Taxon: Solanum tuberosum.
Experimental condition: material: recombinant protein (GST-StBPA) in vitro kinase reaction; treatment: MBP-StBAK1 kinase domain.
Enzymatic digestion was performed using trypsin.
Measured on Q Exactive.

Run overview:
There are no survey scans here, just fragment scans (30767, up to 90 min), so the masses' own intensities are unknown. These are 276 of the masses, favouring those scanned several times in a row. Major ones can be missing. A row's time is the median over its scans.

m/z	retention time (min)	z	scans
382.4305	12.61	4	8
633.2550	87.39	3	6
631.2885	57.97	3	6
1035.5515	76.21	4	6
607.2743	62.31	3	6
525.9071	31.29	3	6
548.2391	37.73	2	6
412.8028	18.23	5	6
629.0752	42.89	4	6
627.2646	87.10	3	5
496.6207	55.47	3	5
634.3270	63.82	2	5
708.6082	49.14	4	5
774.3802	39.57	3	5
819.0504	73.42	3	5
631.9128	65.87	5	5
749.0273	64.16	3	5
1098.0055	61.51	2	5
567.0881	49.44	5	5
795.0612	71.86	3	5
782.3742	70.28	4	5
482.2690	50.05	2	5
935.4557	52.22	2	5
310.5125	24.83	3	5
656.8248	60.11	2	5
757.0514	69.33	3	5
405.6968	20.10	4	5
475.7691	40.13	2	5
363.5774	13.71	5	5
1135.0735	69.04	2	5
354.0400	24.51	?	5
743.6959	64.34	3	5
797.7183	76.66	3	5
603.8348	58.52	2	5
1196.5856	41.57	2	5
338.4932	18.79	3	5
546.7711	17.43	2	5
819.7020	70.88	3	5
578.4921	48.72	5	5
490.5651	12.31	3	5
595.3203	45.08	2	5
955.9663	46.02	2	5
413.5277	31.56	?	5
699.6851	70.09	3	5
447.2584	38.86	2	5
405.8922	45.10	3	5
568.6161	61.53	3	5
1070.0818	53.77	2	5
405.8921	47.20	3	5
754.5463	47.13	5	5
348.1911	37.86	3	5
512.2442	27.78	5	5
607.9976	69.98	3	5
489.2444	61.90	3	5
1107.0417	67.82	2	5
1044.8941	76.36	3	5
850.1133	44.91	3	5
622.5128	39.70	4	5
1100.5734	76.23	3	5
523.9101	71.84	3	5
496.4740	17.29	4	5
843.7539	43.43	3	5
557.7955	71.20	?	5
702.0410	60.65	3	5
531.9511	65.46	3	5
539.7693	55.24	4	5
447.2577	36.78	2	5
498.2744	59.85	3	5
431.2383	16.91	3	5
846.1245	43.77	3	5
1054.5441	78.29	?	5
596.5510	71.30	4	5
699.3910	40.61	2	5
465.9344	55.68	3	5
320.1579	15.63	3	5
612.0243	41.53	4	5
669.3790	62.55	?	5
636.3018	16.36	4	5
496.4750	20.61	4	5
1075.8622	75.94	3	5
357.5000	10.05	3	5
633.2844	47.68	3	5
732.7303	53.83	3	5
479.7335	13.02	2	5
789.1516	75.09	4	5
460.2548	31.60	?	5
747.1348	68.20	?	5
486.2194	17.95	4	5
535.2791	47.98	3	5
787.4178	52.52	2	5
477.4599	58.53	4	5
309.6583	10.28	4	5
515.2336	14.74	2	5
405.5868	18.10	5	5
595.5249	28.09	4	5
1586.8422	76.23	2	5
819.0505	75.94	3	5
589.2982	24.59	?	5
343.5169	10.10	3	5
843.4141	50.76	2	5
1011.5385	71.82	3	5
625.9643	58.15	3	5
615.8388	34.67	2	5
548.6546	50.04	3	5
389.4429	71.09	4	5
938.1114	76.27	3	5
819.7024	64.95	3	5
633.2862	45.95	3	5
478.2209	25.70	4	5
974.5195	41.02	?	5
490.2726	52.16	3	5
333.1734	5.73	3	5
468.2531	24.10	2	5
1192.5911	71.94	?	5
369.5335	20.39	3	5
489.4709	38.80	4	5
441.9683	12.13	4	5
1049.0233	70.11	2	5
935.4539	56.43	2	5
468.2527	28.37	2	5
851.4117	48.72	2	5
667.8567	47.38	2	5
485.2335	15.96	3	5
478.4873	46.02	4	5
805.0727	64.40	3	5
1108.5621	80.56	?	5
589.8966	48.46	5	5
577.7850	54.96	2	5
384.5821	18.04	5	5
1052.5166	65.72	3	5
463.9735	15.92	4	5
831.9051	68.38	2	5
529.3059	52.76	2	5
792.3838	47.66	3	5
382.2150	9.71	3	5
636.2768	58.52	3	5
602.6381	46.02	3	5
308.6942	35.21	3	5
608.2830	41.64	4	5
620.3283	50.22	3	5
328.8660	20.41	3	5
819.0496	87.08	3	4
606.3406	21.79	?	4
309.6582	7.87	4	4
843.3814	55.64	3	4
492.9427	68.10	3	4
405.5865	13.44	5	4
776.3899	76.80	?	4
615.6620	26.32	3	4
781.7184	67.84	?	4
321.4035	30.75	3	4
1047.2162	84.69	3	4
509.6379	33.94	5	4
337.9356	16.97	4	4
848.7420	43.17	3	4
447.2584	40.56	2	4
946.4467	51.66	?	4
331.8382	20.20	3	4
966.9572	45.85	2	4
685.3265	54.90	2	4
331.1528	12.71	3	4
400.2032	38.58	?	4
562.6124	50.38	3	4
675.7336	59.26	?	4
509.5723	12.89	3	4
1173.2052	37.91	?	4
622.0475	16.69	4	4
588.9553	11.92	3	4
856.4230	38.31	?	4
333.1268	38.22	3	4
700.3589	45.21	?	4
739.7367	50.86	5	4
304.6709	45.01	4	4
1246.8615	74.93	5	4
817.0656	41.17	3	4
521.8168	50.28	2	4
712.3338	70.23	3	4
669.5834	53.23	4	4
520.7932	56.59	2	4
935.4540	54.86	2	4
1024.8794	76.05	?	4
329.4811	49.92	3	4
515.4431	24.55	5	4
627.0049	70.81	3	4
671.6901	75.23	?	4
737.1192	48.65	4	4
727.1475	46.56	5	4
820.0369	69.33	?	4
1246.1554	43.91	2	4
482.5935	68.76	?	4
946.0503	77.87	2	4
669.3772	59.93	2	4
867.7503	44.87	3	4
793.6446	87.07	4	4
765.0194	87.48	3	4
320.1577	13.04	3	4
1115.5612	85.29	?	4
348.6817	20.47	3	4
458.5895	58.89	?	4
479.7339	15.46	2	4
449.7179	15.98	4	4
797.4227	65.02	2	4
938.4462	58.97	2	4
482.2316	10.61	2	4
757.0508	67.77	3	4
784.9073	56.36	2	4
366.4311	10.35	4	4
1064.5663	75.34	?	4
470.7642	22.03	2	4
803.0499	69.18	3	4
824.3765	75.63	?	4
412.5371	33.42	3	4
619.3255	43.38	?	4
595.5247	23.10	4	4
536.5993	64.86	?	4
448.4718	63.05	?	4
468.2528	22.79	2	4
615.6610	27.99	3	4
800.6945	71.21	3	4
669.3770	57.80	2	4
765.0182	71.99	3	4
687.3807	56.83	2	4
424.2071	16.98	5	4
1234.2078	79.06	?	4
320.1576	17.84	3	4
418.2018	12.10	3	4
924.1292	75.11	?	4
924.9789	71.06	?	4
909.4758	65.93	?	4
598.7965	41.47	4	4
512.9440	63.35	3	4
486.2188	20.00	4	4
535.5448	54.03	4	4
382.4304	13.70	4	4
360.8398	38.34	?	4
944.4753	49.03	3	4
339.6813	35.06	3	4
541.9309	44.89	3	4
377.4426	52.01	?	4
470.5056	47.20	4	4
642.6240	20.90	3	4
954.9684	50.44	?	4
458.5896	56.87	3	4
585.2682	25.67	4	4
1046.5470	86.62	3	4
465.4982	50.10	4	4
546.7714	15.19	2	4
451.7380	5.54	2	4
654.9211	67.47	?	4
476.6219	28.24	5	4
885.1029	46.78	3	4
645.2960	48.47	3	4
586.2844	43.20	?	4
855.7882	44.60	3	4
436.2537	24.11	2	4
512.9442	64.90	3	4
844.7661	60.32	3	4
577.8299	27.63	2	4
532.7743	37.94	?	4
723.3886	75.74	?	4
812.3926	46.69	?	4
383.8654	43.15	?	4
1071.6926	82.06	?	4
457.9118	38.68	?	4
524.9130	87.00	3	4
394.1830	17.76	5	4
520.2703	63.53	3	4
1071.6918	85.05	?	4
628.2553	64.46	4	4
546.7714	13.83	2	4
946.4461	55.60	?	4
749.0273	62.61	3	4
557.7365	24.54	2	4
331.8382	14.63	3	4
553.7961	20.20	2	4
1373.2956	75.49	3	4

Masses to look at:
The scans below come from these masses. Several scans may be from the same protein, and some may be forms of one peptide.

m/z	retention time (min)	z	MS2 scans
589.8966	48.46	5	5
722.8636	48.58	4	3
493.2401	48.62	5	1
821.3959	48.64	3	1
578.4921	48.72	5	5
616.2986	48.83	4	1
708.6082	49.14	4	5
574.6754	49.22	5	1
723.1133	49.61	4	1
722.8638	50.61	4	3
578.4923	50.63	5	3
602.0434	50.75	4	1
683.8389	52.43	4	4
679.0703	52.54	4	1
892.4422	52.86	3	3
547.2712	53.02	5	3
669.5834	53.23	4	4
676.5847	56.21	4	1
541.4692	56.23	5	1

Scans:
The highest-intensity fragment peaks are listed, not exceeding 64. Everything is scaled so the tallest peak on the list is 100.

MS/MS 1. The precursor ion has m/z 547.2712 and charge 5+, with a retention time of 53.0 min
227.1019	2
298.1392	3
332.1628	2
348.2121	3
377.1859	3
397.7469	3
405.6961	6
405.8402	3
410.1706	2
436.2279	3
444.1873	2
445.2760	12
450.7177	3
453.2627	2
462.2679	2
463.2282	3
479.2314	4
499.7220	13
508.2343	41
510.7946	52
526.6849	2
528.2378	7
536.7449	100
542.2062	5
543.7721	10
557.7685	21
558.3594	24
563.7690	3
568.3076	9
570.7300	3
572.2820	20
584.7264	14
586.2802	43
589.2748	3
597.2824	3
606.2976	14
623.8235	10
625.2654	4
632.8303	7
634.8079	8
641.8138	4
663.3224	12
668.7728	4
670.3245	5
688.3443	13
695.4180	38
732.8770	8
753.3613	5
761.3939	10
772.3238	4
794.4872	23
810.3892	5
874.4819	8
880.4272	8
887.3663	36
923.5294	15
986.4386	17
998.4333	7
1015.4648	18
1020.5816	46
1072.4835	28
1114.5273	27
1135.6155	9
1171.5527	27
Possible peptides:
1. K[Carbamidomethyl]PQDHFFDVPAEEDPEVHLGQLK, 0.25
2. [Carbamidomethyl]-KPQDHFFDVPAEEDPEVHLGQLK, 0.25
3. KPQDH[Carbamidomethyl]FFDVPAEEDPEVHLGQLK, 0.20
4. KPQD[Carbamidomethyl]HFFDVPAEEDPEVHLGQLK, 0.05
Source protein: non-specific serine/threonine protein kinase (SERK3A, A0A060IW76), if the peptide is right
Peak assignments, taking the likeliest candidate: {"internal-PE": 227.10, "internal-PAE": 298.14, "b5 2+": 332.16, "y6 2+": 348.21, "y7 2+": 397.75, "b6 2+": 405.70, "internal-FFD": 410.17, "internal-HLGQ": 436.23, "y4": 445.28, "y8-H2O 2+": 453.26, "y8 2+": 462.27, "internal-PEVH": 463.23, "b7 2+": 479.23, "y9 2+": 510.79, "b8 2+": 536.74, "internal-PAEED": 542.21, "y5": 558.36, "y10 2+": 568.31, "b9 2+": 586.28, "y11-H2O 2+": 623.82, "y11 2+": 632.83, "b10 2+": 634.81, "b5": 663.32, "b11 2+": 670.32, "y12-H2O 2+": 688.34, "y6": 695.42, "y7": 794.49, "b6": 810.39, "y8": 923.53, "y9": 1020.58, "b8": 1072.48, "y10": 1135.62, "b9": 1171.55}

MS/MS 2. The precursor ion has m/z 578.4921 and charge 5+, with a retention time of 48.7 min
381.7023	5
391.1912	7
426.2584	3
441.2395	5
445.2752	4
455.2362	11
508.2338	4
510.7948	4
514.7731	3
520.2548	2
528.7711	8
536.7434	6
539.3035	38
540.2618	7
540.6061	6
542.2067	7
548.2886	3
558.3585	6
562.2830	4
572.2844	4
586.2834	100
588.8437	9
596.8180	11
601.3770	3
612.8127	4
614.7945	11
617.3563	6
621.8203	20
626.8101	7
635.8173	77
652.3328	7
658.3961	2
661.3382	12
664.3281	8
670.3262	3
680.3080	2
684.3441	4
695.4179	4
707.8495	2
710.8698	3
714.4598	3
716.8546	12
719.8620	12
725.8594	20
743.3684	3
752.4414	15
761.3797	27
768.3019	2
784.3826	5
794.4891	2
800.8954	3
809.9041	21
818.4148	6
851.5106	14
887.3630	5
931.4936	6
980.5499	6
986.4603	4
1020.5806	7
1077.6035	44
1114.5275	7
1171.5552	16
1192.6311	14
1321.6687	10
Possible peptides:
1. RKPQDHFFDVPAEEDPEVH[Carbamidomethyl]LGQLK, 0.70
Source protein: non-specific serine/threonine protein kinase (SERK3A, A0A060IW76), if the peptide is right
Peak assignments: {"b6 2+": 381.70, "b9 3+": 391.19, "y7 2+": 426.26, "y4": 445.28, "b7 2+": 455.24, "b8-NH3 2+": 520.25, "b8 2+": 528.77, "y9 2+": 539.30, "internal-PAEED": 542.21, "y5": 558.36, "b9 2+": 586.28, "y10 2+": 596.82, "b10-H2O 2+": 626.81, "b10 2+": 635.82, "y11-H2O 2+": 652.33, "y11 2+": 661.34, "b11 2+": 684.34, "y12-H2O 2+": 716.85, "b12 2+": 719.86, "y12 2+": 725.86, "y6": 752.44, "y13 2+": 761.38, "b13 2+": 784.38, "y14-H2O 2+": 800.90, "y14 2+": 809.90, "y7": 851.51, "y8": 980.55, "y9": 1077.60, "b9": 1171.56, "y10": 1192.63, "y11": 1321.67}

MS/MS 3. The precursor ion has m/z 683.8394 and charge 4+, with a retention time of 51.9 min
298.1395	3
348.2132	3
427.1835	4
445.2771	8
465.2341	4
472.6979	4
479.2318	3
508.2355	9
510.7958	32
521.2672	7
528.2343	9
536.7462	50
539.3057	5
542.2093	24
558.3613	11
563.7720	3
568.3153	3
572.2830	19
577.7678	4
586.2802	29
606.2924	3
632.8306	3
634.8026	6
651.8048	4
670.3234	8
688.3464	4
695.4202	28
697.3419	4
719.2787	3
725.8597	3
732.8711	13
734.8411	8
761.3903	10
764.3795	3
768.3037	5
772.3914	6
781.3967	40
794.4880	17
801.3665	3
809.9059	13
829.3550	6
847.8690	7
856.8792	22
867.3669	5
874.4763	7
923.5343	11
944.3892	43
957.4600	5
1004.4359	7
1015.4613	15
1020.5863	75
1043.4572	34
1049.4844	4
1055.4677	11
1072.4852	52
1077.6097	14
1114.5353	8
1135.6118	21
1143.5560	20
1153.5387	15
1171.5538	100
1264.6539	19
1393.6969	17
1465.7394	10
Possible peptides:
1. K[Carbamidomethyl]PQDHFFDVPAEEDPEVHLGQLK, 0.35
2. KPQDH[Carbamidomethyl]FFDVPAEEDPEVHLGQLK, 0.25
3. KPQD[Carbamidomethyl]HFFDVPAEEDPEVHLGQLK, 0.10
4. [Carbamidomethyl]-KPQDHFFDVPAEEDPEVHLGQLK, 0.05
Source protein: non-specific serine/threonine protein kinase (SERK3A, A0A060IW76), if the peptide is right
Peak assignments, taking the likeliest candidate: {"internal-PAE": 298.14, "y6 2+": 348.21, "internal-PAEE": 427.18, "y4": 445.28, "y12 3+": 465.23, "b7 2+": 479.23, "y9 2+": 510.80, "y14 3+": 521.27, "b8-NH3 2+": 528.23, "b8 2+": 536.75, "internal-PAEED": 542.21, "y5": 558.36, "b9-NH3 2+": 577.77, "b9 2+": 586.28, "y11 2+": 632.83, "b10 2+": 634.80, "b11 2+": 670.32, "y12-H2O 2+": 688.35, "y6": 695.42, "y13 2+": 732.87, "b12 2+": 734.84, "y14-H2O 2+": 772.39, "y14 2+": 781.40, "y7": 794.49, "b14-H2O 2+": 847.87, "b14 2+": 856.88, "y8": 923.53, "b7": 957.46, "y9": 1020.59, "b8-NH3": 1055.47, "b8": 1072.49, "y10": 1135.61, "a9": 1143.56, "b9-H2O": 1153.54, "b9": 1171.55, "y11": 1264.65, "y12": 1393.70}

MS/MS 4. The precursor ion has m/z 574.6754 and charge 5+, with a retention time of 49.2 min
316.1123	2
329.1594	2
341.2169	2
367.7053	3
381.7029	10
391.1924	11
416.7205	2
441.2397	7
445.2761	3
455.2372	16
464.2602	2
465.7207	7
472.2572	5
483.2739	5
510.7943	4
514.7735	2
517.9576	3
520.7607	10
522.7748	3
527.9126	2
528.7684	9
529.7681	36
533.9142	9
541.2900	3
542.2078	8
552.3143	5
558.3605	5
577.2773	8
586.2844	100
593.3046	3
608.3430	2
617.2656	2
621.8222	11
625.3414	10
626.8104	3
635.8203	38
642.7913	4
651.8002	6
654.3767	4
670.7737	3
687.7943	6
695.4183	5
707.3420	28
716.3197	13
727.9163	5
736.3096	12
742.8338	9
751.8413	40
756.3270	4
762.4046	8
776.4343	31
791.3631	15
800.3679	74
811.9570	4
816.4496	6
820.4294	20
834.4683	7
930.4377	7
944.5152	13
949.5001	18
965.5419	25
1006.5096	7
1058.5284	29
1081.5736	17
Possible peptides:
1. RKPQDHFFDVPAEEDPEVHLGQLK and a calcium ion in place of two protons (+37.947 Da), position not fixed by the fragments, 0.90
Source protein: non-specific serine/threonine protein kinase (SERK3A, A0A060IW76)
Peak assignments: {"b6 2+": 381.70, "b9 3+": 391.19, "y4": 445.28, "b7 2+": 455.24, "y9-H2O 2+": 520.76, "b8 2+": 528.77, "y9 2+": 529.77, "y14 3+": 533.91, "internal-PAEED": 542.21, "y5": 558.36, "b9-H2O 2+": 577.28, "b9 2+": 586.28, "b5": 625.34, "b10-H2O 2+": 626.81, "b10 2+": 635.82, "y11-H2O 2+": 642.79, "y11 2+": 651.80, "y6": 695.42, "y12 2+": 716.32, "y13-H2O 2+": 742.83, "y13 2+": 751.84, "b6": 762.40, "y14-H2O 2+": 791.36, "y14 2+": 800.37, "y9": 1058.53}

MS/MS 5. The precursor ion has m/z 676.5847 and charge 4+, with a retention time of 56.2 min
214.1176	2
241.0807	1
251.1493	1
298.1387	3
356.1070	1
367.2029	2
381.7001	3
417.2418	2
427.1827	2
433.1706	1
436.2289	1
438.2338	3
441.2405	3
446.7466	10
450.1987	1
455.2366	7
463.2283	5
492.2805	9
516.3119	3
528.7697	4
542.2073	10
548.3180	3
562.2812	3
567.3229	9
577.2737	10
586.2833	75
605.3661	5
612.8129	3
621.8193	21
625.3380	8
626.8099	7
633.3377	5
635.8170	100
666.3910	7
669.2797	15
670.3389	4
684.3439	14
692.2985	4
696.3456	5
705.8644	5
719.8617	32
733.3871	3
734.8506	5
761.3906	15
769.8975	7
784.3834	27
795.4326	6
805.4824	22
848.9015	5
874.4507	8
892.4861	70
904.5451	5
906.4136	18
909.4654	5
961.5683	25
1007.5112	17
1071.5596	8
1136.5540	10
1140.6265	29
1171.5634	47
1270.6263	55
Against scan 4, this peptide measures about 166.03 Da lighter. Shared peaks include that scan's b5, b6 2+, b7 2+, b8 2+, b9 2+ and b10 2+. Shifted by that mass, divided by the ion's charge: that scan's y9 to 892.49 (y8 here), y9 2+ to 446.75 (y8 2+ here).
Possible peptides:
1. RKPQDHFFDVPAEEDPEVHLGQL, 0.99
Source protein: non-specific serine/threonine protein kinase (SERK3A, A0A060IW76)
Peak assignments: {"internal-HL": 251.15, "internal-PAE": 298.14, "b6 2+": 381.70, "internal-PAEE": 427.18, "internal-HLGQ": 436.23, "y8-NH3 2+": 438.23, "y8 2+": 446.75, "b7 2+": 455.24, "internal-PEVH": 463.23, "b8 2+": 528.77, "internal-PAEED": 542.21, "y5": 567.32, "b9-H2O 2+": 577.27, "b9 2+": 586.28, "b5": 625.34, "b10-H2O 2+": 626.81, "b10 2+": 635.82, "y6": 666.39, "b11 2+": 684.34, "b12 2+": 719.86, "b13 2+": 784.38, "y7": 795.43, "b14 2+": 848.90, "y8": 892.49, "b15 2+": 906.41, "b7": 909.47, "y9": 1007.51, "y10": 1136.55, "b9": 1171.56, "b10": 1270.63}

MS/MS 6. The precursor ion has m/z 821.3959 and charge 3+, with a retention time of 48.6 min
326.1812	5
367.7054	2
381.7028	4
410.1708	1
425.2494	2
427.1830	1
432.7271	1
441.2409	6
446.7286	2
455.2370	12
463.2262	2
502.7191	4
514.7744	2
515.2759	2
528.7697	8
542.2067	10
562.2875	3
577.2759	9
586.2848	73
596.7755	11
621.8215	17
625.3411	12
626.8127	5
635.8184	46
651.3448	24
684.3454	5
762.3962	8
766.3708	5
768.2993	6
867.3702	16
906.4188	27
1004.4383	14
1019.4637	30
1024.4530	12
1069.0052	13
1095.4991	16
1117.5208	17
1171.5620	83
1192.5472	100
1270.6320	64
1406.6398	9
Compared with scan 5, the neutral mass is about 241.14 Da lighter. Recurring here: scan 5's b7 2+, b8 2+, b9, b9 2+, b10, b10 2+, b11 2+ and b15 2+. Moved by the same mass: that scan's y5 to 326.18 (y3 here), y6 to 425.25 (y4 here), y8 to 651.34 (y6 here), y9 to 766.37 (y7 here).
Possible peptides:
1. RKPQDHFFDVPAEEDPEVHLG, 0.99
Source protein: non-specific serine/threonine protein kinase (SERK3A, A0A060IW76)
Peak assignments: {"y3": 326.18, "b6 2+": 381.70, "internal-FFD": 410.17, "y4": 425.25, "internal-PAEE": 427.18, "b7-NH3 2+": 446.73, "b7 2+": 455.24, "internal-PEVH": 463.23, "b8 2+": 528.77, "internal-PAEED": 542.21, "b9-H2O 2+": 577.28, "b9 2+": 586.28, "y11 2+": 596.78, "b5": 625.34, "b10-H2O 2+": 626.81, "b10 2+": 635.82, "y6": 651.34, "b11 2+": 684.35, "b6": 762.40, "y7": 766.37, "b15 2+": 906.42, "b17 2+": 1019.46, "y9": 1024.45, "b18 2+": 1069.01, "y10": 1095.50, "b9": 1171.56, "y11": 1192.55, "b10": 1270.63, "y13": 1406.64}

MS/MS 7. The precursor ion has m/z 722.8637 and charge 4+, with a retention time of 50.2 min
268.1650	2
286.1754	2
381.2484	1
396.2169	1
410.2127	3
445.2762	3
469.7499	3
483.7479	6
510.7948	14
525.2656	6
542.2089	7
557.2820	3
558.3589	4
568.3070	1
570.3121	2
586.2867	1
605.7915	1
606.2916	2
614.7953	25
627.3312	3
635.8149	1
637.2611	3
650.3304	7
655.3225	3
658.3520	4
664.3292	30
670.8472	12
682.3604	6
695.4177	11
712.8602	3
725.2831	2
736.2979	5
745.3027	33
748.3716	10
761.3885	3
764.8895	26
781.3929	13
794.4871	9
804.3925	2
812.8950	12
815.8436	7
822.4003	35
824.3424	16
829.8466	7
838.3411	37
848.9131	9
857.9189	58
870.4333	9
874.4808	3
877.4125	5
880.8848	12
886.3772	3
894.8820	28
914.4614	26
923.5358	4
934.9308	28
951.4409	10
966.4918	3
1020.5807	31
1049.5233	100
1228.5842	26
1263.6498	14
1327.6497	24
Relative to scan 4, this peptide measures about 19.09 Da heavier. Shared peaks include that scan's y4, y5 and y6.
Possible peptides:
1. RK[Carbamidomethyl]PQDHFFDVPAEEDPEVHLGQLK, 0.55
2. RKPQD[Carbamidomethyl]HFFDVPAEEDPEVHLGQLK, 0.10
Source protein: non-specific serine/threonine protein kinase (SERK3A, A0A060IW76), if the peptide is right
Peak assignments, taking the likeliest candidate: {"internal-VPA": 268.17, "b6 2+": 410.21, "y4": 445.28, "b7 2+": 483.75, "y9 2+": 510.79, "internal-PAEED": 542.21, "b8 2+": 557.28, "y5": 558.36, "y10 2+": 568.31, "b9-H2O 2+": 605.79, "b9 2+": 614.80, "b10-H2O 2+": 655.32, "b10 2+": 664.33, "b5": 682.36, "y6": 695.42, "b11 2+": 712.86, "b12 2+": 748.37, "y14 2+": 781.39, "y7": 794.49, "b13 2+": 812.90, "b14 2+": 877.41, "y8": 923.54, "b15 2+": 934.93, "b7": 966.49, "y9": 1020.58, "b9": 1228.58, "b10": 1327.65}

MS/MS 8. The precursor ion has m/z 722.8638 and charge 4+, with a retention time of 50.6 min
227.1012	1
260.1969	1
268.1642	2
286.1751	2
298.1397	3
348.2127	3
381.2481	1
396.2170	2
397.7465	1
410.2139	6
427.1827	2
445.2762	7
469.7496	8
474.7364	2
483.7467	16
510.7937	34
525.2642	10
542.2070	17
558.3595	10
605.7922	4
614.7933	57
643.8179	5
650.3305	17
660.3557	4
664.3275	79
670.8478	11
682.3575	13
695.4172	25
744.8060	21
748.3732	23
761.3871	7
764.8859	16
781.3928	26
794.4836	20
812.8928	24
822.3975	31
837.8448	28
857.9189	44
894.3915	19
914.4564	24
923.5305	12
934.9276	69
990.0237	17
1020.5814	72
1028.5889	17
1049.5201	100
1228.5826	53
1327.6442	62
Compared with scan 4, this peptide measures about 19.09 Da heavier. Shared peaks include scan 4's y4, y5 and y6.
Possible peptides:
1. RK[Carbamidomethyl]PQDHFFDVPAEEDPEVHLGQLK, 0.55
2. RKPQD[Carbamidomethyl]HFFDVPAEEDPEVHLGQLK, 0.10
Source protein: non-specific serine/threonine protein kinase (SERK3A, A0A060IW76), if the peptide is right
Peak assignments, taking the likeliest candidate: {"internal-PE": 227.10, "y2": 260.20, "internal-VPA": 268.16, "internal-PAE": 298.14, "y6 2+": 348.21, "y7 2+": 397.75, "b6 2+": 410.21, "internal-PAEE": 427.18, "y4": 445.28, "b7 2+": 483.75, "y9 2+": 510.79, "internal-PAEED": 542.21, "y5": 558.36, "b9-H2O 2+": 605.79, "b9 2+": 614.79, "b10 2+": 664.33, "b5": 682.36, "y6": 695.42, "b12 2+": 748.37, "y14 2+": 781.39, "y7": 794.48, "b13 2+": 812.89, "y8": 923.53, "b15 2+": 934.93, "y9": 1020.58, "b9": 1228.58, "b10": 1327.64}

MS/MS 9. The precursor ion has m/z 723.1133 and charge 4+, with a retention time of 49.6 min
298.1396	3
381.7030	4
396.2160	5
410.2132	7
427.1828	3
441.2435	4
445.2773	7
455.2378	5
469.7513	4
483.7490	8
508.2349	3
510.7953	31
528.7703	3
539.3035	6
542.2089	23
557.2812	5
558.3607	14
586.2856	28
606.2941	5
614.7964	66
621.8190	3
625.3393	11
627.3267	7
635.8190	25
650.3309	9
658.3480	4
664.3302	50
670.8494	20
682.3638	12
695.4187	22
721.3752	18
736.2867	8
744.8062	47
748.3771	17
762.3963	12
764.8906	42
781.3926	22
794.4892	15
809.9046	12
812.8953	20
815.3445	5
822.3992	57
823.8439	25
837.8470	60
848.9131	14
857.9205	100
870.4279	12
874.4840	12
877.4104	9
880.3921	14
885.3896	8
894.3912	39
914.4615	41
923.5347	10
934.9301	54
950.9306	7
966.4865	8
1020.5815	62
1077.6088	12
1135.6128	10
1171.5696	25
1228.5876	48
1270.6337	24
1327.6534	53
Possible peptides:
1. RK[Carbamidomethyl]PEDHFFDVPAEEDPEVHLGQLK, 0.15
2. RKPEDH[Carbamidomethyl]FFDVPAEEDPEVHLGQLK, 0.10
Source protein: non-specific serine/threonine protein kinase (SERK3A, A0A060IW76) (or a close relative), if the peptide is right
Peak assignments, taking the likeliest candidate: {"y4": 445.28, "y9 2+": 510.80, "y5": 558.36, "y6": 695.42, "y14 2+": 781.39, "y7": 794.49, "b22 3+": 877.41, "y8": 923.53, "y9": 1020.58, "y10": 1135.61}

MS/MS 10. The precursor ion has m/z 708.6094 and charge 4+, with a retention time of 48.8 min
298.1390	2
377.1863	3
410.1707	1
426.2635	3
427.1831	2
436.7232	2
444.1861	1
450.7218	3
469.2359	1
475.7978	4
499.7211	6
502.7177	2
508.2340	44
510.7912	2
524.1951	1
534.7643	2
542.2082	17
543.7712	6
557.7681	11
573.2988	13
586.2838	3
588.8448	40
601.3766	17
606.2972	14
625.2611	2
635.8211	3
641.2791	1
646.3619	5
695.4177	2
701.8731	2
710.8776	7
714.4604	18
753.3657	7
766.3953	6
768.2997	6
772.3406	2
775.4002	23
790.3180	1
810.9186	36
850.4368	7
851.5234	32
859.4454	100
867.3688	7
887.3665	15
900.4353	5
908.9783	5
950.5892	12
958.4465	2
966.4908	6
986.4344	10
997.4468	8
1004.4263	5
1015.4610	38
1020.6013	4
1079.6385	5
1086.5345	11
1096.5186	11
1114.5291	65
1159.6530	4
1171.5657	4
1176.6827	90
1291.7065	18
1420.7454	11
Possible peptides:
1. KPQDHFFDVPAEEDPEVHLGQLKR, 0.99
Source protein: non-specific serine/threonine protein kinase (SERK3A, A0A060IW76)
Peak assignments: {"internal-PAE": 298.14, "b6 2+": 377.19, "internal-FFD": 410.17, "y7 2+": 426.26, "internal-PAEE": 427.18, "b7 2+": 450.72, "b4": 469.24, "y8 2+": 475.80, "b8-NH3 2+": 499.72, "b8 2+": 508.23, "internal-PAEED": 542.21, "b9 2+": 557.77, "y15 3+": 573.30, "y10 2+": 588.84, "y5": 601.38, "b5": 606.30, "y11 2+": 646.36, "y12-H2O 2+": 701.87, "y12 2+": 710.88, "y6": 714.46, "b6": 753.37, "y13-H2O 2+": 766.40, "internal-PQDHFF": 772.34, "y13 2+": 775.40, "y14 2+": 810.92, "y15-H2O 2+": 850.44, "y7": 851.52, "y15 2+": 859.45, "b7": 900.44, "y16 2+": 908.98, "y8": 950.59, "y17 2+": 966.49, "b8-H2O": 997.45, "b8": 1015.46, "y9": 1079.64, "a9": 1086.53, "b9-H2O": 1096.52, "b9": 1114.53, "y10-NH3": 1159.65, "y10": 1176.68, "y11": 1291.71, "y12": 1420.75}

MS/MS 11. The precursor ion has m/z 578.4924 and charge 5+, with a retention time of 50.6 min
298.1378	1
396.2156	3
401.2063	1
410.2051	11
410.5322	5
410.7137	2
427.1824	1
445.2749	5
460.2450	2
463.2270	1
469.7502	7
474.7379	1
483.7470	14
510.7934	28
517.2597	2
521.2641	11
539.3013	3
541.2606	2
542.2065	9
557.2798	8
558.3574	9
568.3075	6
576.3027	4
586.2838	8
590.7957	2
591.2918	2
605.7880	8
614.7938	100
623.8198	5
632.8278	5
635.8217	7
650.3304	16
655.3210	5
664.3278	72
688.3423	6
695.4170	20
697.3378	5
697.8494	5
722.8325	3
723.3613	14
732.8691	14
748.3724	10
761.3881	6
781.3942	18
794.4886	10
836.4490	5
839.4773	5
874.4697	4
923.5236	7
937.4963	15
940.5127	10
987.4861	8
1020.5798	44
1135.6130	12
Possible peptides:
1. RK[Carbamidomethyl]PQDHFFDVPAEEDPEVHLGQLK, 0.40
2. RKPQDH[Carbamidomethyl]FFDVPAEEDPEVHLGQLK, 0.20
3. RKPQD[Carbamidomethyl]HFFDVPAEEDPEVHLGQLK, 0.10
Source protein: non-specific serine/threonine protein kinase (SERK3A, A0A060IW76), if the peptide is right
Peak assignments, taking the likeliest candidate: {"internal-PAE": 298.14, "b6-H2O 2+": 401.21, "internal-PAEE": 427.18, "y4": 445.27, "internal-PEVH": 463.23, "b7-H2O 2+": 474.74, "b7 2+": 483.75, "y9 2+": 510.79, "y14 3+": 521.26, "internal-PAEED": 542.21, "b8 2+": 557.28, "y5": 558.36, "y10 2+": 568.31, "b9-H2O 2+": 605.79, "b9 2+": 614.79, "y11-H2O 2+": 623.82, "y11 2+": 632.83, "b10-H2O 2+": 655.32, "b10 2+": 664.33, "y12-H2O 2+": 688.34, "y6": 695.42, "y13 2+": 732.87, "b12 2+": 748.37, "y14 2+": 781.39, "y7": 794.49, "y8": 923.52, "y9": 1020.58, "y10": 1135.61}

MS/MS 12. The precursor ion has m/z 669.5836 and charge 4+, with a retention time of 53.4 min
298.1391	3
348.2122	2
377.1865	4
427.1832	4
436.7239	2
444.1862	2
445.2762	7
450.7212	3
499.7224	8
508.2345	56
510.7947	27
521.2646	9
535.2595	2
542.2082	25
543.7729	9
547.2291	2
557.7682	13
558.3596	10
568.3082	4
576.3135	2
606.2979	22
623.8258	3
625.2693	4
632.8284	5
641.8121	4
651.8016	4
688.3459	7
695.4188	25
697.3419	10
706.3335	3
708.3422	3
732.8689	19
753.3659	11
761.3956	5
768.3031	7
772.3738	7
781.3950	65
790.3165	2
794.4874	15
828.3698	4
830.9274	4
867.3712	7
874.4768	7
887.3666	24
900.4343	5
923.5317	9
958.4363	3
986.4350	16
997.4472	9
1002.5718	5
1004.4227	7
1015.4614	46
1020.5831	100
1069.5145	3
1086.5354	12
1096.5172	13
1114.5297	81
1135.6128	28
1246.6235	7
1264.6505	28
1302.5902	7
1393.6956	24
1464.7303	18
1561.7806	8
Relative to scan 10, this peptide measures about 156.10 Da lighter. Shared peaks include that scan's b6, b6 2+, b7, b7 2+, b8, b8 2+, b9 and b9 2+. Moved by the same mass, divided by the ion's charge: scan 10's y5 to 445.28 (y4 here), y6 to 558.36 (y5 here), y7 to 695.42 (y6 here), y7 2+ to 348.21 (y6 2+ here), y8 to 794.49 (y7 here).
Possible peptides:
1. KPQDHFFDVPAEEDPEVHLGQLK, 0.99
Source protein: non-specific serine/threonine protein kinase (SERK3A, A0A060IW76)
Peak assignments: {"internal-PAE": 298.14, "y6 2+": 348.21, "b6 2+": 377.19, "internal-PAEE": 427.18, "y4": 445.28, "b7 2+": 450.72, "b8-NH3 2+": 499.72, "b8 2+": 508.23, "y9 2+": 510.79, "y14 3+": 521.26, "internal-PAEED": 542.21, "internal-DHFF": 547.23, "b9 2+": 557.77, "y5": 558.36, "y10 2+": 568.31, "internal-PEVHL": 576.31, "b5": 606.30, "y11-H2O 2+": 623.83, "internal-PQDHF": 625.27, "y11 2+": 632.83, "b11 2+": 641.81, "y12-H2O 2+": 688.35, "y6": 695.42, "b12 2+": 706.33, "y13 2+": 732.87, "b6": 753.37, "y14 2+": 781.40, "y7": 794.49, "b14 2+": 828.37, "y15 2+": 830.93, "b7": 900.43, "y8": 923.53, "b8-H2O": 997.45, "y9-H2O": 1002.57, "b8": 1015.46, "y9": 1020.58, "a9": 1086.54, "b9-H2O": 1096.52, "b9": 1114.53, "y10": 1135.61, "y11": 1264.65, "y12": 1393.70, "y13": 1464.73, "y14": 1561.78}

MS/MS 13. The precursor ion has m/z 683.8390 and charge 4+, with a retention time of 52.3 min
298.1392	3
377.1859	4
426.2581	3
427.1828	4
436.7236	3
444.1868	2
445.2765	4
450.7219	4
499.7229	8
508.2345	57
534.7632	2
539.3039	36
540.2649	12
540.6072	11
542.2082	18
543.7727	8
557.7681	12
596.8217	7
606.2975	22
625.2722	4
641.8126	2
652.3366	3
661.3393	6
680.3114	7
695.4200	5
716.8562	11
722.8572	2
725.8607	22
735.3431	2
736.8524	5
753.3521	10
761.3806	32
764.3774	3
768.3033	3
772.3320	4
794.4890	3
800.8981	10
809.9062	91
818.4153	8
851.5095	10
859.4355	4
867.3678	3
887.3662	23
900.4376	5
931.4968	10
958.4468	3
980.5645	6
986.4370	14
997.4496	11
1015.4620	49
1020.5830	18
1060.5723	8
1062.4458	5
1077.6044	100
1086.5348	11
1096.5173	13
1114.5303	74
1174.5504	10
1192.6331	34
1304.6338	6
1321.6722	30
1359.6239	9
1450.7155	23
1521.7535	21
Possible peptides:
1. KPQDHFFDVPAEEDPEVH[Carbamidomethyl]LGQLK, 0.30
2. KPQDHFFDVPAEEDPE[Carbamidomethyl]VHLGQLK, 0.20
Source protein: non-specific serine/threonine protein kinase (SERK3A, A0A060IW76), if the peptide is right
Peak assignments, taking the likeliest candidate: {"internal-PAE": 298.14, "b6 2+": 377.19, "y7 2+": 426.26, "internal-PAEE": 427.18, "y4": 445.28, "b7 2+": 450.72, "b8-NH3 2+": 499.72, "b8 2+": 508.23, "y9 2+": 539.30, "internal-PAEED": 542.21, "b9 2+": 557.77, "y10 2+": 596.82, "b5": 606.30, "internal-PQDHF": 625.27, "b11 2+": 641.81, "y11-H2O 2+": 652.34, "y11 2+": 661.34, "y12-H2O 2+": 716.86, "y12 2+": 725.86, "y13 2+": 761.38, "y14-H2O 2+": 800.90, "y14 2+": 809.91, "y7": 851.51, "y15 2+": 859.44, "b7": 900.44, "b8-H2O": 997.45, "b8": 1015.46, "y9-NH3": 1060.57, "y9": 1077.60, "a9": 1086.53, "b9-H2O": 1096.52, "b9": 1114.53, "y10": 1192.63, "y11": 1321.67, "y12": 1450.72, "y13": 1521.75}

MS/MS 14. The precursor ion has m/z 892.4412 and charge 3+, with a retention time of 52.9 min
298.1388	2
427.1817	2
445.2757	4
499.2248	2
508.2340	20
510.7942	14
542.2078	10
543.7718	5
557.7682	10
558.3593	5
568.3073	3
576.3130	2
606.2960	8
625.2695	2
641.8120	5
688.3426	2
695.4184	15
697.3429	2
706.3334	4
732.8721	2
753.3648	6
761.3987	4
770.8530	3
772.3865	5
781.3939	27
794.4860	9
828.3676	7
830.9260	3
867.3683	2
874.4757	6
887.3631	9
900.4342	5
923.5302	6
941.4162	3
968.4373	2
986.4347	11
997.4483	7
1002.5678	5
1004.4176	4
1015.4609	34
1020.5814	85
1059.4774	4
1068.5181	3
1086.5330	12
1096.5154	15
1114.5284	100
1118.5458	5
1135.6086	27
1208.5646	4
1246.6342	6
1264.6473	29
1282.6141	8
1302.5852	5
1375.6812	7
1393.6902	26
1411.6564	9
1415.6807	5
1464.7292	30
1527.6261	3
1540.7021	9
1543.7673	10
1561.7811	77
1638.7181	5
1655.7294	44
The same neutral mass as scan 12, at another charge. Recurring here: that scan's y10 2+, y11, y12, y13, y13 2+, y14, y14 2+ and y15 2+.
Possible peptides:
1. KPQDHFFDVPAEEDPEVHLGQLK, 0.99
Source protein: non-specific serine/threonine protein kinase (SERK3A, A0A060IW76)
Peak assignments: {"internal-PAE": 298.14, "internal-PAEE": 427.18, "y4": 445.28, "b8-H2O 2+": 499.22, "b8 2+": 508.23, "y9 2+": 510.79, "internal-PAEED": 542.21, "b9 2+": 557.77, "y5": 558.36, "y10 2+": 568.31, "internal-PEVHL": 576.31, "b5": 606.30, "internal-PQDHF": 625.27, "b11 2+": 641.81, "y12-H2O 2+": 688.34, "y6": 695.42, "y12 2+": 697.34, "b12 2+": 706.33, "y13 2+": 732.87, "b6": 753.36, "b13 2+": 770.85, "y14-H2O 2+": 772.39, "y14 2+": 781.39, "y7": 794.49, "b14 2+": 828.37, "y15 2+": 830.93, "b7": 900.43, "y8": 923.53, "b16 2+": 941.42, "b8-H2O": 997.45, "y9-H2O": 1002.57, "b8": 1015.46, "y9": 1020.58, "b18 2+": 1059.48, "a9": 1086.53, "b9-H2O": 1096.52, "b9": 1114.53, "y10": 1135.61, "b21 2+": 1208.56, "y11-H2O": 1246.63, "y11": 1264.65, "b11": 1282.61, "y12-H2O": 1375.68, "y12": 1393.69, "b12": 1411.66, "y13": 1464.73, "b13": 1540.70, "y14-H2O": 1543.77, "y14": 1561.78, "b14": 1655.73}

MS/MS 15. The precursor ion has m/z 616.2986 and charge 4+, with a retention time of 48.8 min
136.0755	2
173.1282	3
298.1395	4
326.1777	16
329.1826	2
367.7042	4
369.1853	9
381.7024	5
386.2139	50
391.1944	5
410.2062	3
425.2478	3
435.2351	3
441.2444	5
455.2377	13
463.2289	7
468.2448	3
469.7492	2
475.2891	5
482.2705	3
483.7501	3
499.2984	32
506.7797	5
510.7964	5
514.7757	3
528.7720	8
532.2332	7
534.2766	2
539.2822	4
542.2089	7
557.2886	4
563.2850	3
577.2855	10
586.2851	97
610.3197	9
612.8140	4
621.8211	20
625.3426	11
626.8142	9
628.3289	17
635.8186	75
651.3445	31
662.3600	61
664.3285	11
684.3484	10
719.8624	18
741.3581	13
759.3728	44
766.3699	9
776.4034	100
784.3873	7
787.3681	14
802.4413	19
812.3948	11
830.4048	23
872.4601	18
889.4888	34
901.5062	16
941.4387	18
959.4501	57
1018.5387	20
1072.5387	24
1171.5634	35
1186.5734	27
The same neutral mass as scan 6, at another charge and at about the same time. Recurring here: scan 6's b9, b9 2+, b10 2+, b11 2+, y3, y4, y6 and y7.
Possible peptides:
1. RKPQDHFFDVPAEEDPEVHLG, 0.99
Source protein: non-specific serine/threonine protein kinase (SERK3A, A0A060IW76)
Peak assignments: {"internal-PAE": 298.14, "y3": 326.18, "b6 2+": 381.70, "b9 3+": 391.19, "y4": 425.25, "b7 2+": 455.24, "internal-PEVH": 463.23, "b8 2+": 528.77, "internal-PAEED": 542.21, "b9-H2O 2+": 577.29, "b9 2+": 586.29, "b5": 625.34, "b10-H2O 2+": 626.81, "b10 2+": 635.82, "y6": 651.34, "b11 2+": 684.35, "b12 2+": 719.86, "y7": 766.37, "b13 2+": 784.39, "b9": 1171.56}

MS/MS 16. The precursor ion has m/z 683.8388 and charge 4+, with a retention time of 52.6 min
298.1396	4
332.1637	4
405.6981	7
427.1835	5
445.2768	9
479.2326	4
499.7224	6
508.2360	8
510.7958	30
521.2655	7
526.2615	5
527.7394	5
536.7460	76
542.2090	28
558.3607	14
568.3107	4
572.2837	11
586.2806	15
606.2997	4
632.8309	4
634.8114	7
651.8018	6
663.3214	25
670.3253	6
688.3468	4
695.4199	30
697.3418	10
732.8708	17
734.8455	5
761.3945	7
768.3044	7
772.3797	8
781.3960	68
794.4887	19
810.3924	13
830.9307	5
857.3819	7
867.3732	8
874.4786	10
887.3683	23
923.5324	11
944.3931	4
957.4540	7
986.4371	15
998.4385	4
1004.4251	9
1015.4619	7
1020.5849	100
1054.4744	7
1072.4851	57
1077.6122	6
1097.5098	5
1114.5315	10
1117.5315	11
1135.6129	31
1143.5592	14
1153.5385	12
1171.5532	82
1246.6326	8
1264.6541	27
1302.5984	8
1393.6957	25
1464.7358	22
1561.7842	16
Compared with scan 12, the neutral mass is about 57.02 Da heavier. The peaks in common include scan 12's y11 2+, y12, y13, y13 2+, y14, y14 2+, y14 3+ and y15 2+. Shifted by that mass, divided by the ion's charge: that scan's b5 to 663.32, b6 to 810.39, b6 2+ to 405.70, b7 to 957.45, b7 2+ to 479.23.
Possible peptides:
1. [Carbamidomethyl]-KPQDHFFDVPAEEDPEVHLGQLK, 0.55
2. K[Carbamidomethyl]PQDHFFDVPAEEDPEVHLGQLK, 0.15
Source protein: non-specific serine/threonine protein kinase (SERK3A, A0A060IW76), if the peptide is right
Peak assignments, taking the likeliest candidate: {"internal-PAE": 298.14, "b5 2+": 332.16, "b6 2+": 405.70, "internal-PAEE": 427.18, "y4": 445.28, "b7 2+": 479.23, "y9 2+": 510.80, "y14 3+": 521.27, "b4": 526.26, "b8-H2O 2+": 527.74, "b8 2+": 536.75, "internal-PAEED": 542.21, "y5": 558.36, "y10 2+": 568.31, "b9 2+": 586.28, "y11 2+": 632.83, "b10 2+": 634.81, "b5": 663.32, "b11 2+": 670.33, "y12-H2O 2+": 688.35, "y6": 695.42, "y13 2+": 732.87, "b12 2+": 734.85, "y14 2+": 781.40, "y7": 794.49, "b6": 810.39, "y15 2+": 830.93, "y8": 923.53, "b7": 957.45, "y9": 1020.58, "b8-H2O": 1054.47, "b8": 1072.49, "y10": 1135.61, "a9": 1143.56, "b9-H2O": 1153.54, "b9": 1171.55, "y11-H2O": 1246.63, "y11": 1264.65, "y12": 1393.70, "y13": 1464.74, "y14": 1561.78}

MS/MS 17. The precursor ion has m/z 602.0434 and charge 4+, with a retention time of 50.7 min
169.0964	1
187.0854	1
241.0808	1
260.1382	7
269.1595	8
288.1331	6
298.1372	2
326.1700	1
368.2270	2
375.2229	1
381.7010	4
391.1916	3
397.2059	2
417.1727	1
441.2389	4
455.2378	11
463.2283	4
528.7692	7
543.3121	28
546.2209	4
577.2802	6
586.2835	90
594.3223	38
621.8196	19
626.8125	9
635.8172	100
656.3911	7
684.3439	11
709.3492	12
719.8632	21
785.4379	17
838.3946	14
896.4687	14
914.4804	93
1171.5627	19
Compared with scan 15, this peptide measures about 57.02 Da lighter. Recurring here: that scan's b7 2+, b8 2+, b9, b9 2+, b9 3+, b10 2+, b11 2+ and b12 2+. Shifted by that mass: scan 15's y3 to 269.16 (y2 here), y4 to 368.23 (y3 here), y6 to 594.32 (y5 here), y7 to 709.35 (y6 here).
Possible peptides:
1. RKPQDHFFDVPAEEDPEVHL, 0.99
Source protein: non-specific serine/threonine protein kinase (SERK3A, A0A060IW76)
Peak assignments: {"internal-PA": 169.10, "y2": 269.16, "internal-PAE": 298.14, "internal-PEV": 326.17, "y3": 368.23, "b6 2+": 381.70, "b9 3+": 391.19, "internal-VPAE": 397.21, "b7 2+": 455.24, "internal-PEVH": 463.23, "b8 2+": 528.77, "b9-H2O 2+": 577.28, "b9 2+": 586.28, "y5": 594.32, "b10-H2O 2+": 626.81, "b10 2+": 635.82, "b11 2+": 684.34, "y6": 709.35, "b12 2+": 719.86, "y7": 838.39, "b9": 1171.56}

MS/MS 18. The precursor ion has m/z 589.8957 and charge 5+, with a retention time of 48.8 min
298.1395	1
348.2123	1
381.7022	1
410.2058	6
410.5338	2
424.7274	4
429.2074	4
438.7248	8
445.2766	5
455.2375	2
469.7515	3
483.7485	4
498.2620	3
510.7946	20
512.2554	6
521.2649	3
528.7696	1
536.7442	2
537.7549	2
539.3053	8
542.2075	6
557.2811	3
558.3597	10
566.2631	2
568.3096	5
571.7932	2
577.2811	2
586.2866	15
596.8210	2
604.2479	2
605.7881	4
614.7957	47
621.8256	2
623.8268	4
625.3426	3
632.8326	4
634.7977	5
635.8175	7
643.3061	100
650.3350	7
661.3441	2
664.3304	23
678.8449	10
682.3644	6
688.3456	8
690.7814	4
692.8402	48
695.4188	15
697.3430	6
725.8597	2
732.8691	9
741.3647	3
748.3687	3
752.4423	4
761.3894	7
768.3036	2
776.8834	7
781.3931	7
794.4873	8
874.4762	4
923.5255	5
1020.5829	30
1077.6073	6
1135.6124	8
Possible peptides: no confident match

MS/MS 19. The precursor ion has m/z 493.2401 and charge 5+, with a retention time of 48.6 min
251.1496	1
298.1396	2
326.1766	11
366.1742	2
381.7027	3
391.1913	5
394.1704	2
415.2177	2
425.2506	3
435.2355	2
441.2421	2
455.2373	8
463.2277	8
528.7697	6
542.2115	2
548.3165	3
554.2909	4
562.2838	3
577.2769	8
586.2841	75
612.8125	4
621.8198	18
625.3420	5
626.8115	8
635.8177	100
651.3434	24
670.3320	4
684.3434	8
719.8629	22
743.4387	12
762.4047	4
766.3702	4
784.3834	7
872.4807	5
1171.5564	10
The same neutral mass as scan 15, in a different charge state and at about the same time. The peaks in common include that scan's b9 3+, b10 2+, b11 2+, b12 2+, b13 2+, y4, y6 and y7.
Possible peptides:
1. RKPQDHFFDVPAEEDPEVHLG, 0.99
Source protein: non-specific serine/threonine protein kinase (SERK3A, A0A060IW76)
Peak assignments: {"internal-HL": 251.15, "internal-PAE": 298.14, "internal-EVH": 366.17, "b6 2+": 381.70, "b9 3+": 391.19, "y4": 425.25, "b7 2+": 455.24, "internal-PEVH": 463.23, "b8 2+": 528.77, "internal-PAEED": 542.21, "y5": 554.29, "b9-H2O 2+": 577.28, "b9 2+": 586.28, "b5": 625.34, "b10-H2O 2+": 626.81, "b10 2+": 635.82, "y6": 651.34, "b11 2+": 684.34, "b12 2+": 719.86, "b6": 762.40, "y7": 766.37, "b13 2+": 784.38, "b9": 1171.56}

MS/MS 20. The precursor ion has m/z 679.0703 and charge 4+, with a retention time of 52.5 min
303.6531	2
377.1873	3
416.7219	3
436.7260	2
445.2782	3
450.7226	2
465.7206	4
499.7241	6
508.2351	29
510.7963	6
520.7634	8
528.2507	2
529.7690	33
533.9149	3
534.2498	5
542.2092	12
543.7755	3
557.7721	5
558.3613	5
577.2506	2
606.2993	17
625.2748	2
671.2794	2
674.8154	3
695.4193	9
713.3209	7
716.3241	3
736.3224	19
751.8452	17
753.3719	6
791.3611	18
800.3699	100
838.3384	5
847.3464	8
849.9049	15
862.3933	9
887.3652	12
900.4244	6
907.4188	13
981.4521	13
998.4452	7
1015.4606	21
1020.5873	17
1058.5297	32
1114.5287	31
Compared with scan 12, the neutral mass is about 37.95 Da heavier. The peaks in common include that scan's b8 2+, b9, b9 2+, y4, y5, y6, y9 and y9 2+. Shifted by that mass, divided by the ion's charge: that scan's b14 2+ to 847.35, y13 2+ to 751.85, y14 2+ to 800.37, y14 3+ to 533.91, y15 2+ to 849.90.
Possible peptides:
1. KPQDHFFDVPAEEDPEVHLGQLK plus a calcium ion in place of two protons (+37.947 Da), site not determined, 0.90
Source protein: non-specific serine/threonine protein kinase (SERK3A, A0A060IW76)
Peak assignments: {"b5 2+": 303.65, "b6 2+": 377.19, "y4": 445.28, "b7 2+": 450.72, "b8-NH3 2+": 499.72, "b8 2+": 508.24, "y9 2+": 510.80, "y14 3+": 533.91, "b9 2+": 557.77, "y5": 558.36, "b5": 606.30, "internal-PQDHF": 625.27, "precursor-NH3 4+": 674.82, "y6": 695.42, "y12 2+": 716.32, "y13 2+": 751.85, "b6": 753.37, "y14-H2O 2+": 791.36, "y14 2+": 800.37, "b14-H2O 2+": 838.34, "b14 2+": 847.35, "y15 2+": 849.90, "y22 3+": 862.39, "b15-NH3 2+": 887.37, "y16 2+": 907.42, "b8-NH3": 998.45, "b8": 1015.46, "y9": 1020.59, "b9": 1114.53}

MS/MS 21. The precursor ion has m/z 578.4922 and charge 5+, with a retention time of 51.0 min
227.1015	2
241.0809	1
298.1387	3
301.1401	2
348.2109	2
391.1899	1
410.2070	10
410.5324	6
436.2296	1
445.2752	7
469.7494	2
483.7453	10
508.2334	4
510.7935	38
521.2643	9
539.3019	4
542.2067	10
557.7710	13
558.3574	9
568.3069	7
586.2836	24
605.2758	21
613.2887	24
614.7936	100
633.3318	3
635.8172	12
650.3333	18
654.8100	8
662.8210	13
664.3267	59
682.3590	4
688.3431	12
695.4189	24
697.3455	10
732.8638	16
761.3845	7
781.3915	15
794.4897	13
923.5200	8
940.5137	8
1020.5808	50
Possible peptides:
1. RK[Carbamidomethyl]PQDHFFDVPAEEDPEVHLGQLK, 0.45
2. [Carbamidomethyl]-RKPQDHFFDVPAEEDPEVHLGQLK, 0.10
3. RKPQD[Carbamidomethyl]HFFDVPAEEDPEVHLGQLK, 0.10
Source protein: non-specific serine/threonine protein kinase (SERK3A, A0A060IW76), if the peptide is right
Peak assignments, taking the likeliest candidate: {"internal-PE": 227.10, "internal-PAE": 298.14, "y6 2+": 348.21, "b6 2+": 410.21, "internal-HLGQ": 436.23, "y4": 445.28, "b7 2+": 483.75, "y9 2+": 510.79, "y14 3+": 521.26, "internal-PAEED": 542.21, "y5": 558.36, "y10 2+": 568.31, "b9 2+": 614.79, "internal-PEVHLG": 633.33, "b10 2+": 664.33, "b5": 682.36, "y12-H2O 2+": 688.34, "y6": 695.42, "y12 2+": 697.35, "y13 2+": 732.86, "y14 2+": 781.39, "y7": 794.49, "y8": 923.52, "y9": 1020.58}

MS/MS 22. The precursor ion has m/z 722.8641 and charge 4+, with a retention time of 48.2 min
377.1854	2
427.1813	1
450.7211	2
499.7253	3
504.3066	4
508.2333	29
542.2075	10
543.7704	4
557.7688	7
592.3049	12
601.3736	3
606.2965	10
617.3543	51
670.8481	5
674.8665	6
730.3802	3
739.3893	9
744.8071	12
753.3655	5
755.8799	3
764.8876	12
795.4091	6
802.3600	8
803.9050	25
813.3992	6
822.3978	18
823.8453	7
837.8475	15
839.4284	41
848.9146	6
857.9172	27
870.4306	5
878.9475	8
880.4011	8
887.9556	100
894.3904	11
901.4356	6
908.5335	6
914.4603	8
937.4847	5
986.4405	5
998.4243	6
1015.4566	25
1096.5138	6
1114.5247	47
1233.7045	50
Possible peptides:
1. KPQDHFFDVPAEEDPEVHLGQLK[Carbamidomethyl]R, 0.35
2. KPQDHFFDVPAEEDPEVH[Carbamidomethyl]LGQLKR, 0.35
Source protein: non-specific serine/threonine protein kinase (SERK3A, A0A060IW76), if the peptide is right
Peak assignments, taking the likeliest candidate: {"b6 2+": 377.19, "internal-PAEE": 427.18, "b7 2+": 450.72, "b8-NH3 2+": 499.73, "y8 2+": 504.31, "b8 2+": 508.23, "internal-PAEED": 542.21, "b9 2+": 557.77, "y15 3+": 592.30, "y4": 601.37, "b5": 606.30, "y10 2+": 617.35, "y11 2+": 674.87, "y12-H2O 2+": 730.38, "y12 2+": 739.39, "b6": 753.37, "y13 2+": 803.91, "y14 2+": 839.43, "y15-H2O 2+": 878.95, "y15 2+": 887.96, "y7": 908.53, "y16 2+": 937.48, "b8-NH3": 998.42, "b8": 1015.46, "b9-H2O": 1096.51, "b9": 1114.52, "y10": 1233.70}

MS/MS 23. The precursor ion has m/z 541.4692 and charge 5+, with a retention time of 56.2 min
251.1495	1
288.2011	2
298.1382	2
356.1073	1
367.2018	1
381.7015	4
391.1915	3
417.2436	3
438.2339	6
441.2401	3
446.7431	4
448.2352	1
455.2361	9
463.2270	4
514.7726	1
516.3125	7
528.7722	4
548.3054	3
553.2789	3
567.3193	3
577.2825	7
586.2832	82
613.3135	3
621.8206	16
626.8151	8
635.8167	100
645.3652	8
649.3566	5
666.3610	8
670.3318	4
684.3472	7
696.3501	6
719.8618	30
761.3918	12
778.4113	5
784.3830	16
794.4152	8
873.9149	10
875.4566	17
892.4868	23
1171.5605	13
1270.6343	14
Same neutral mass as scan 5, in a different charge state and at about the same time. The peaks in common include that scan's b10, b10 2+, b11 2+, b12 2+, b13 2+, y5, y8 and y8 2+.
Possible peptides:
1. RKPQDHFFDVPAEEDPEVHLGQL, 0.90
Source protein: non-specific serine/threonine protein kinase (SERK3A, A0A060IW76)
Peak assignments: {"internal-HL": 251.15, "internal-PAE": 298.14, "b6 2+": 381.70, "b9 3+": 391.19, "y8-NH3 2+": 438.23, "y8 2+": 446.74, "b7 2+": 455.24, "internal-PEVH": 463.23, "b8 2+": 528.77, "y5": 567.32, "b9-H2O 2+": 577.28, "b9 2+": 586.28, "b10-H2O 2+": 626.82, "b10 2+": 635.82, "b11 2+": 684.35, "b12 2+": 719.86, "y7-NH3": 778.41, "b13 2+": 784.38, "y8-NH3": 875.46, "y8": 892.49, "b9": 1171.56, "b10": 1270.63}

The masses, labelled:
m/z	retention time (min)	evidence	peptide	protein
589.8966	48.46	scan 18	not assigned	-
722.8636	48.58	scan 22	KPQDHFFDVPAEEDPEVHLGQLK[Carbamidomethyl]R (only a guess)	SERK3A, if the peptide is right
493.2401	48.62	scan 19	RKPQDHFFDVPAEEDPEVHLG	SERK3A
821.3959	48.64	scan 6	RKPQDHFFDVPAEEDPEVHLG	SERK3A
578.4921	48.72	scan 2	RKPQDHFFDVPAEEDPEVH[Carbamidomethyl]LGQLK (uncertain)	SERK3A, if the peptide is right
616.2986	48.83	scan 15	RKPQDHFFDVPAEEDPEVHLG	SERK3A
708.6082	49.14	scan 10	KPQDHFFDVPAEEDPEVHLGQLKR	SERK3A
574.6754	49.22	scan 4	RKPQDHFFDVPAEEDPEVHLGQLK with a calcium ion in place of two protons (+37.947 Da); the site is not settled	SERK3A
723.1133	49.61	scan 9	RK[Carbamidomethyl]PEDHFFDVPAEEDPEVHLGQLK (only a guess)	SERK3A (or a close relative), if the peptide is right
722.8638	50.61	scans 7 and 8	RK[Carbamidomethyl]PQDHFFDVPAEEDPEVHLGQLK (uncertain)	SERK3A, if the peptide is right
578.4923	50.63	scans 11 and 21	RK[Carbamidomethyl]PQDHFFDVPAEEDPEVHLGQLK (only a guess)	SERK3A, if the peptide is right
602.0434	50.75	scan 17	RKPQDHFFDVPAEEDPEVHL	SERK3A
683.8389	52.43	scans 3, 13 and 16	[Carbamidomethyl]-KPQDHFFDVPAEEDPEVHLGQLK (uncertain)	SERK3A, if the peptide is right
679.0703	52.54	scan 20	KPQDHFFDVPAEEDPEVHLGQLK and a calcium ion in place of two protons (+37.947 Da), position not fixed by the fragments	SERK3A
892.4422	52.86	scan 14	KPQDHFFDVPAEEDPEVHLGQLK	SERK3A
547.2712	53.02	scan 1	K[Carbamidomethyl]PQDHFFDVPAEEDPEVHLGQLK (only a guess)	SERK3A, if the peptide is right
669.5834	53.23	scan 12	KPQDHFFDVPAEEDPEVHLGQLK	SERK3A
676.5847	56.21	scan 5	RKPQDHFFDVPAEEDPEVHLGQL	SERK3A
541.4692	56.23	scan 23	RKPQDHFFDVPAEEDPEVHLGQL	SERK3A

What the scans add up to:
- Scans 4, 5, 6, 10, 12, 14, 15, 17, 19, 20 and 23: 6 peptides of non-specific serine/threonine protein kinase (SERK3A, A0A060IW76). These scans cover residues 254-278 of its 615 residues. Scans 1, 2, 3, 7, 8, 9, 11, 13, 16, 21 and 22 may belong here too.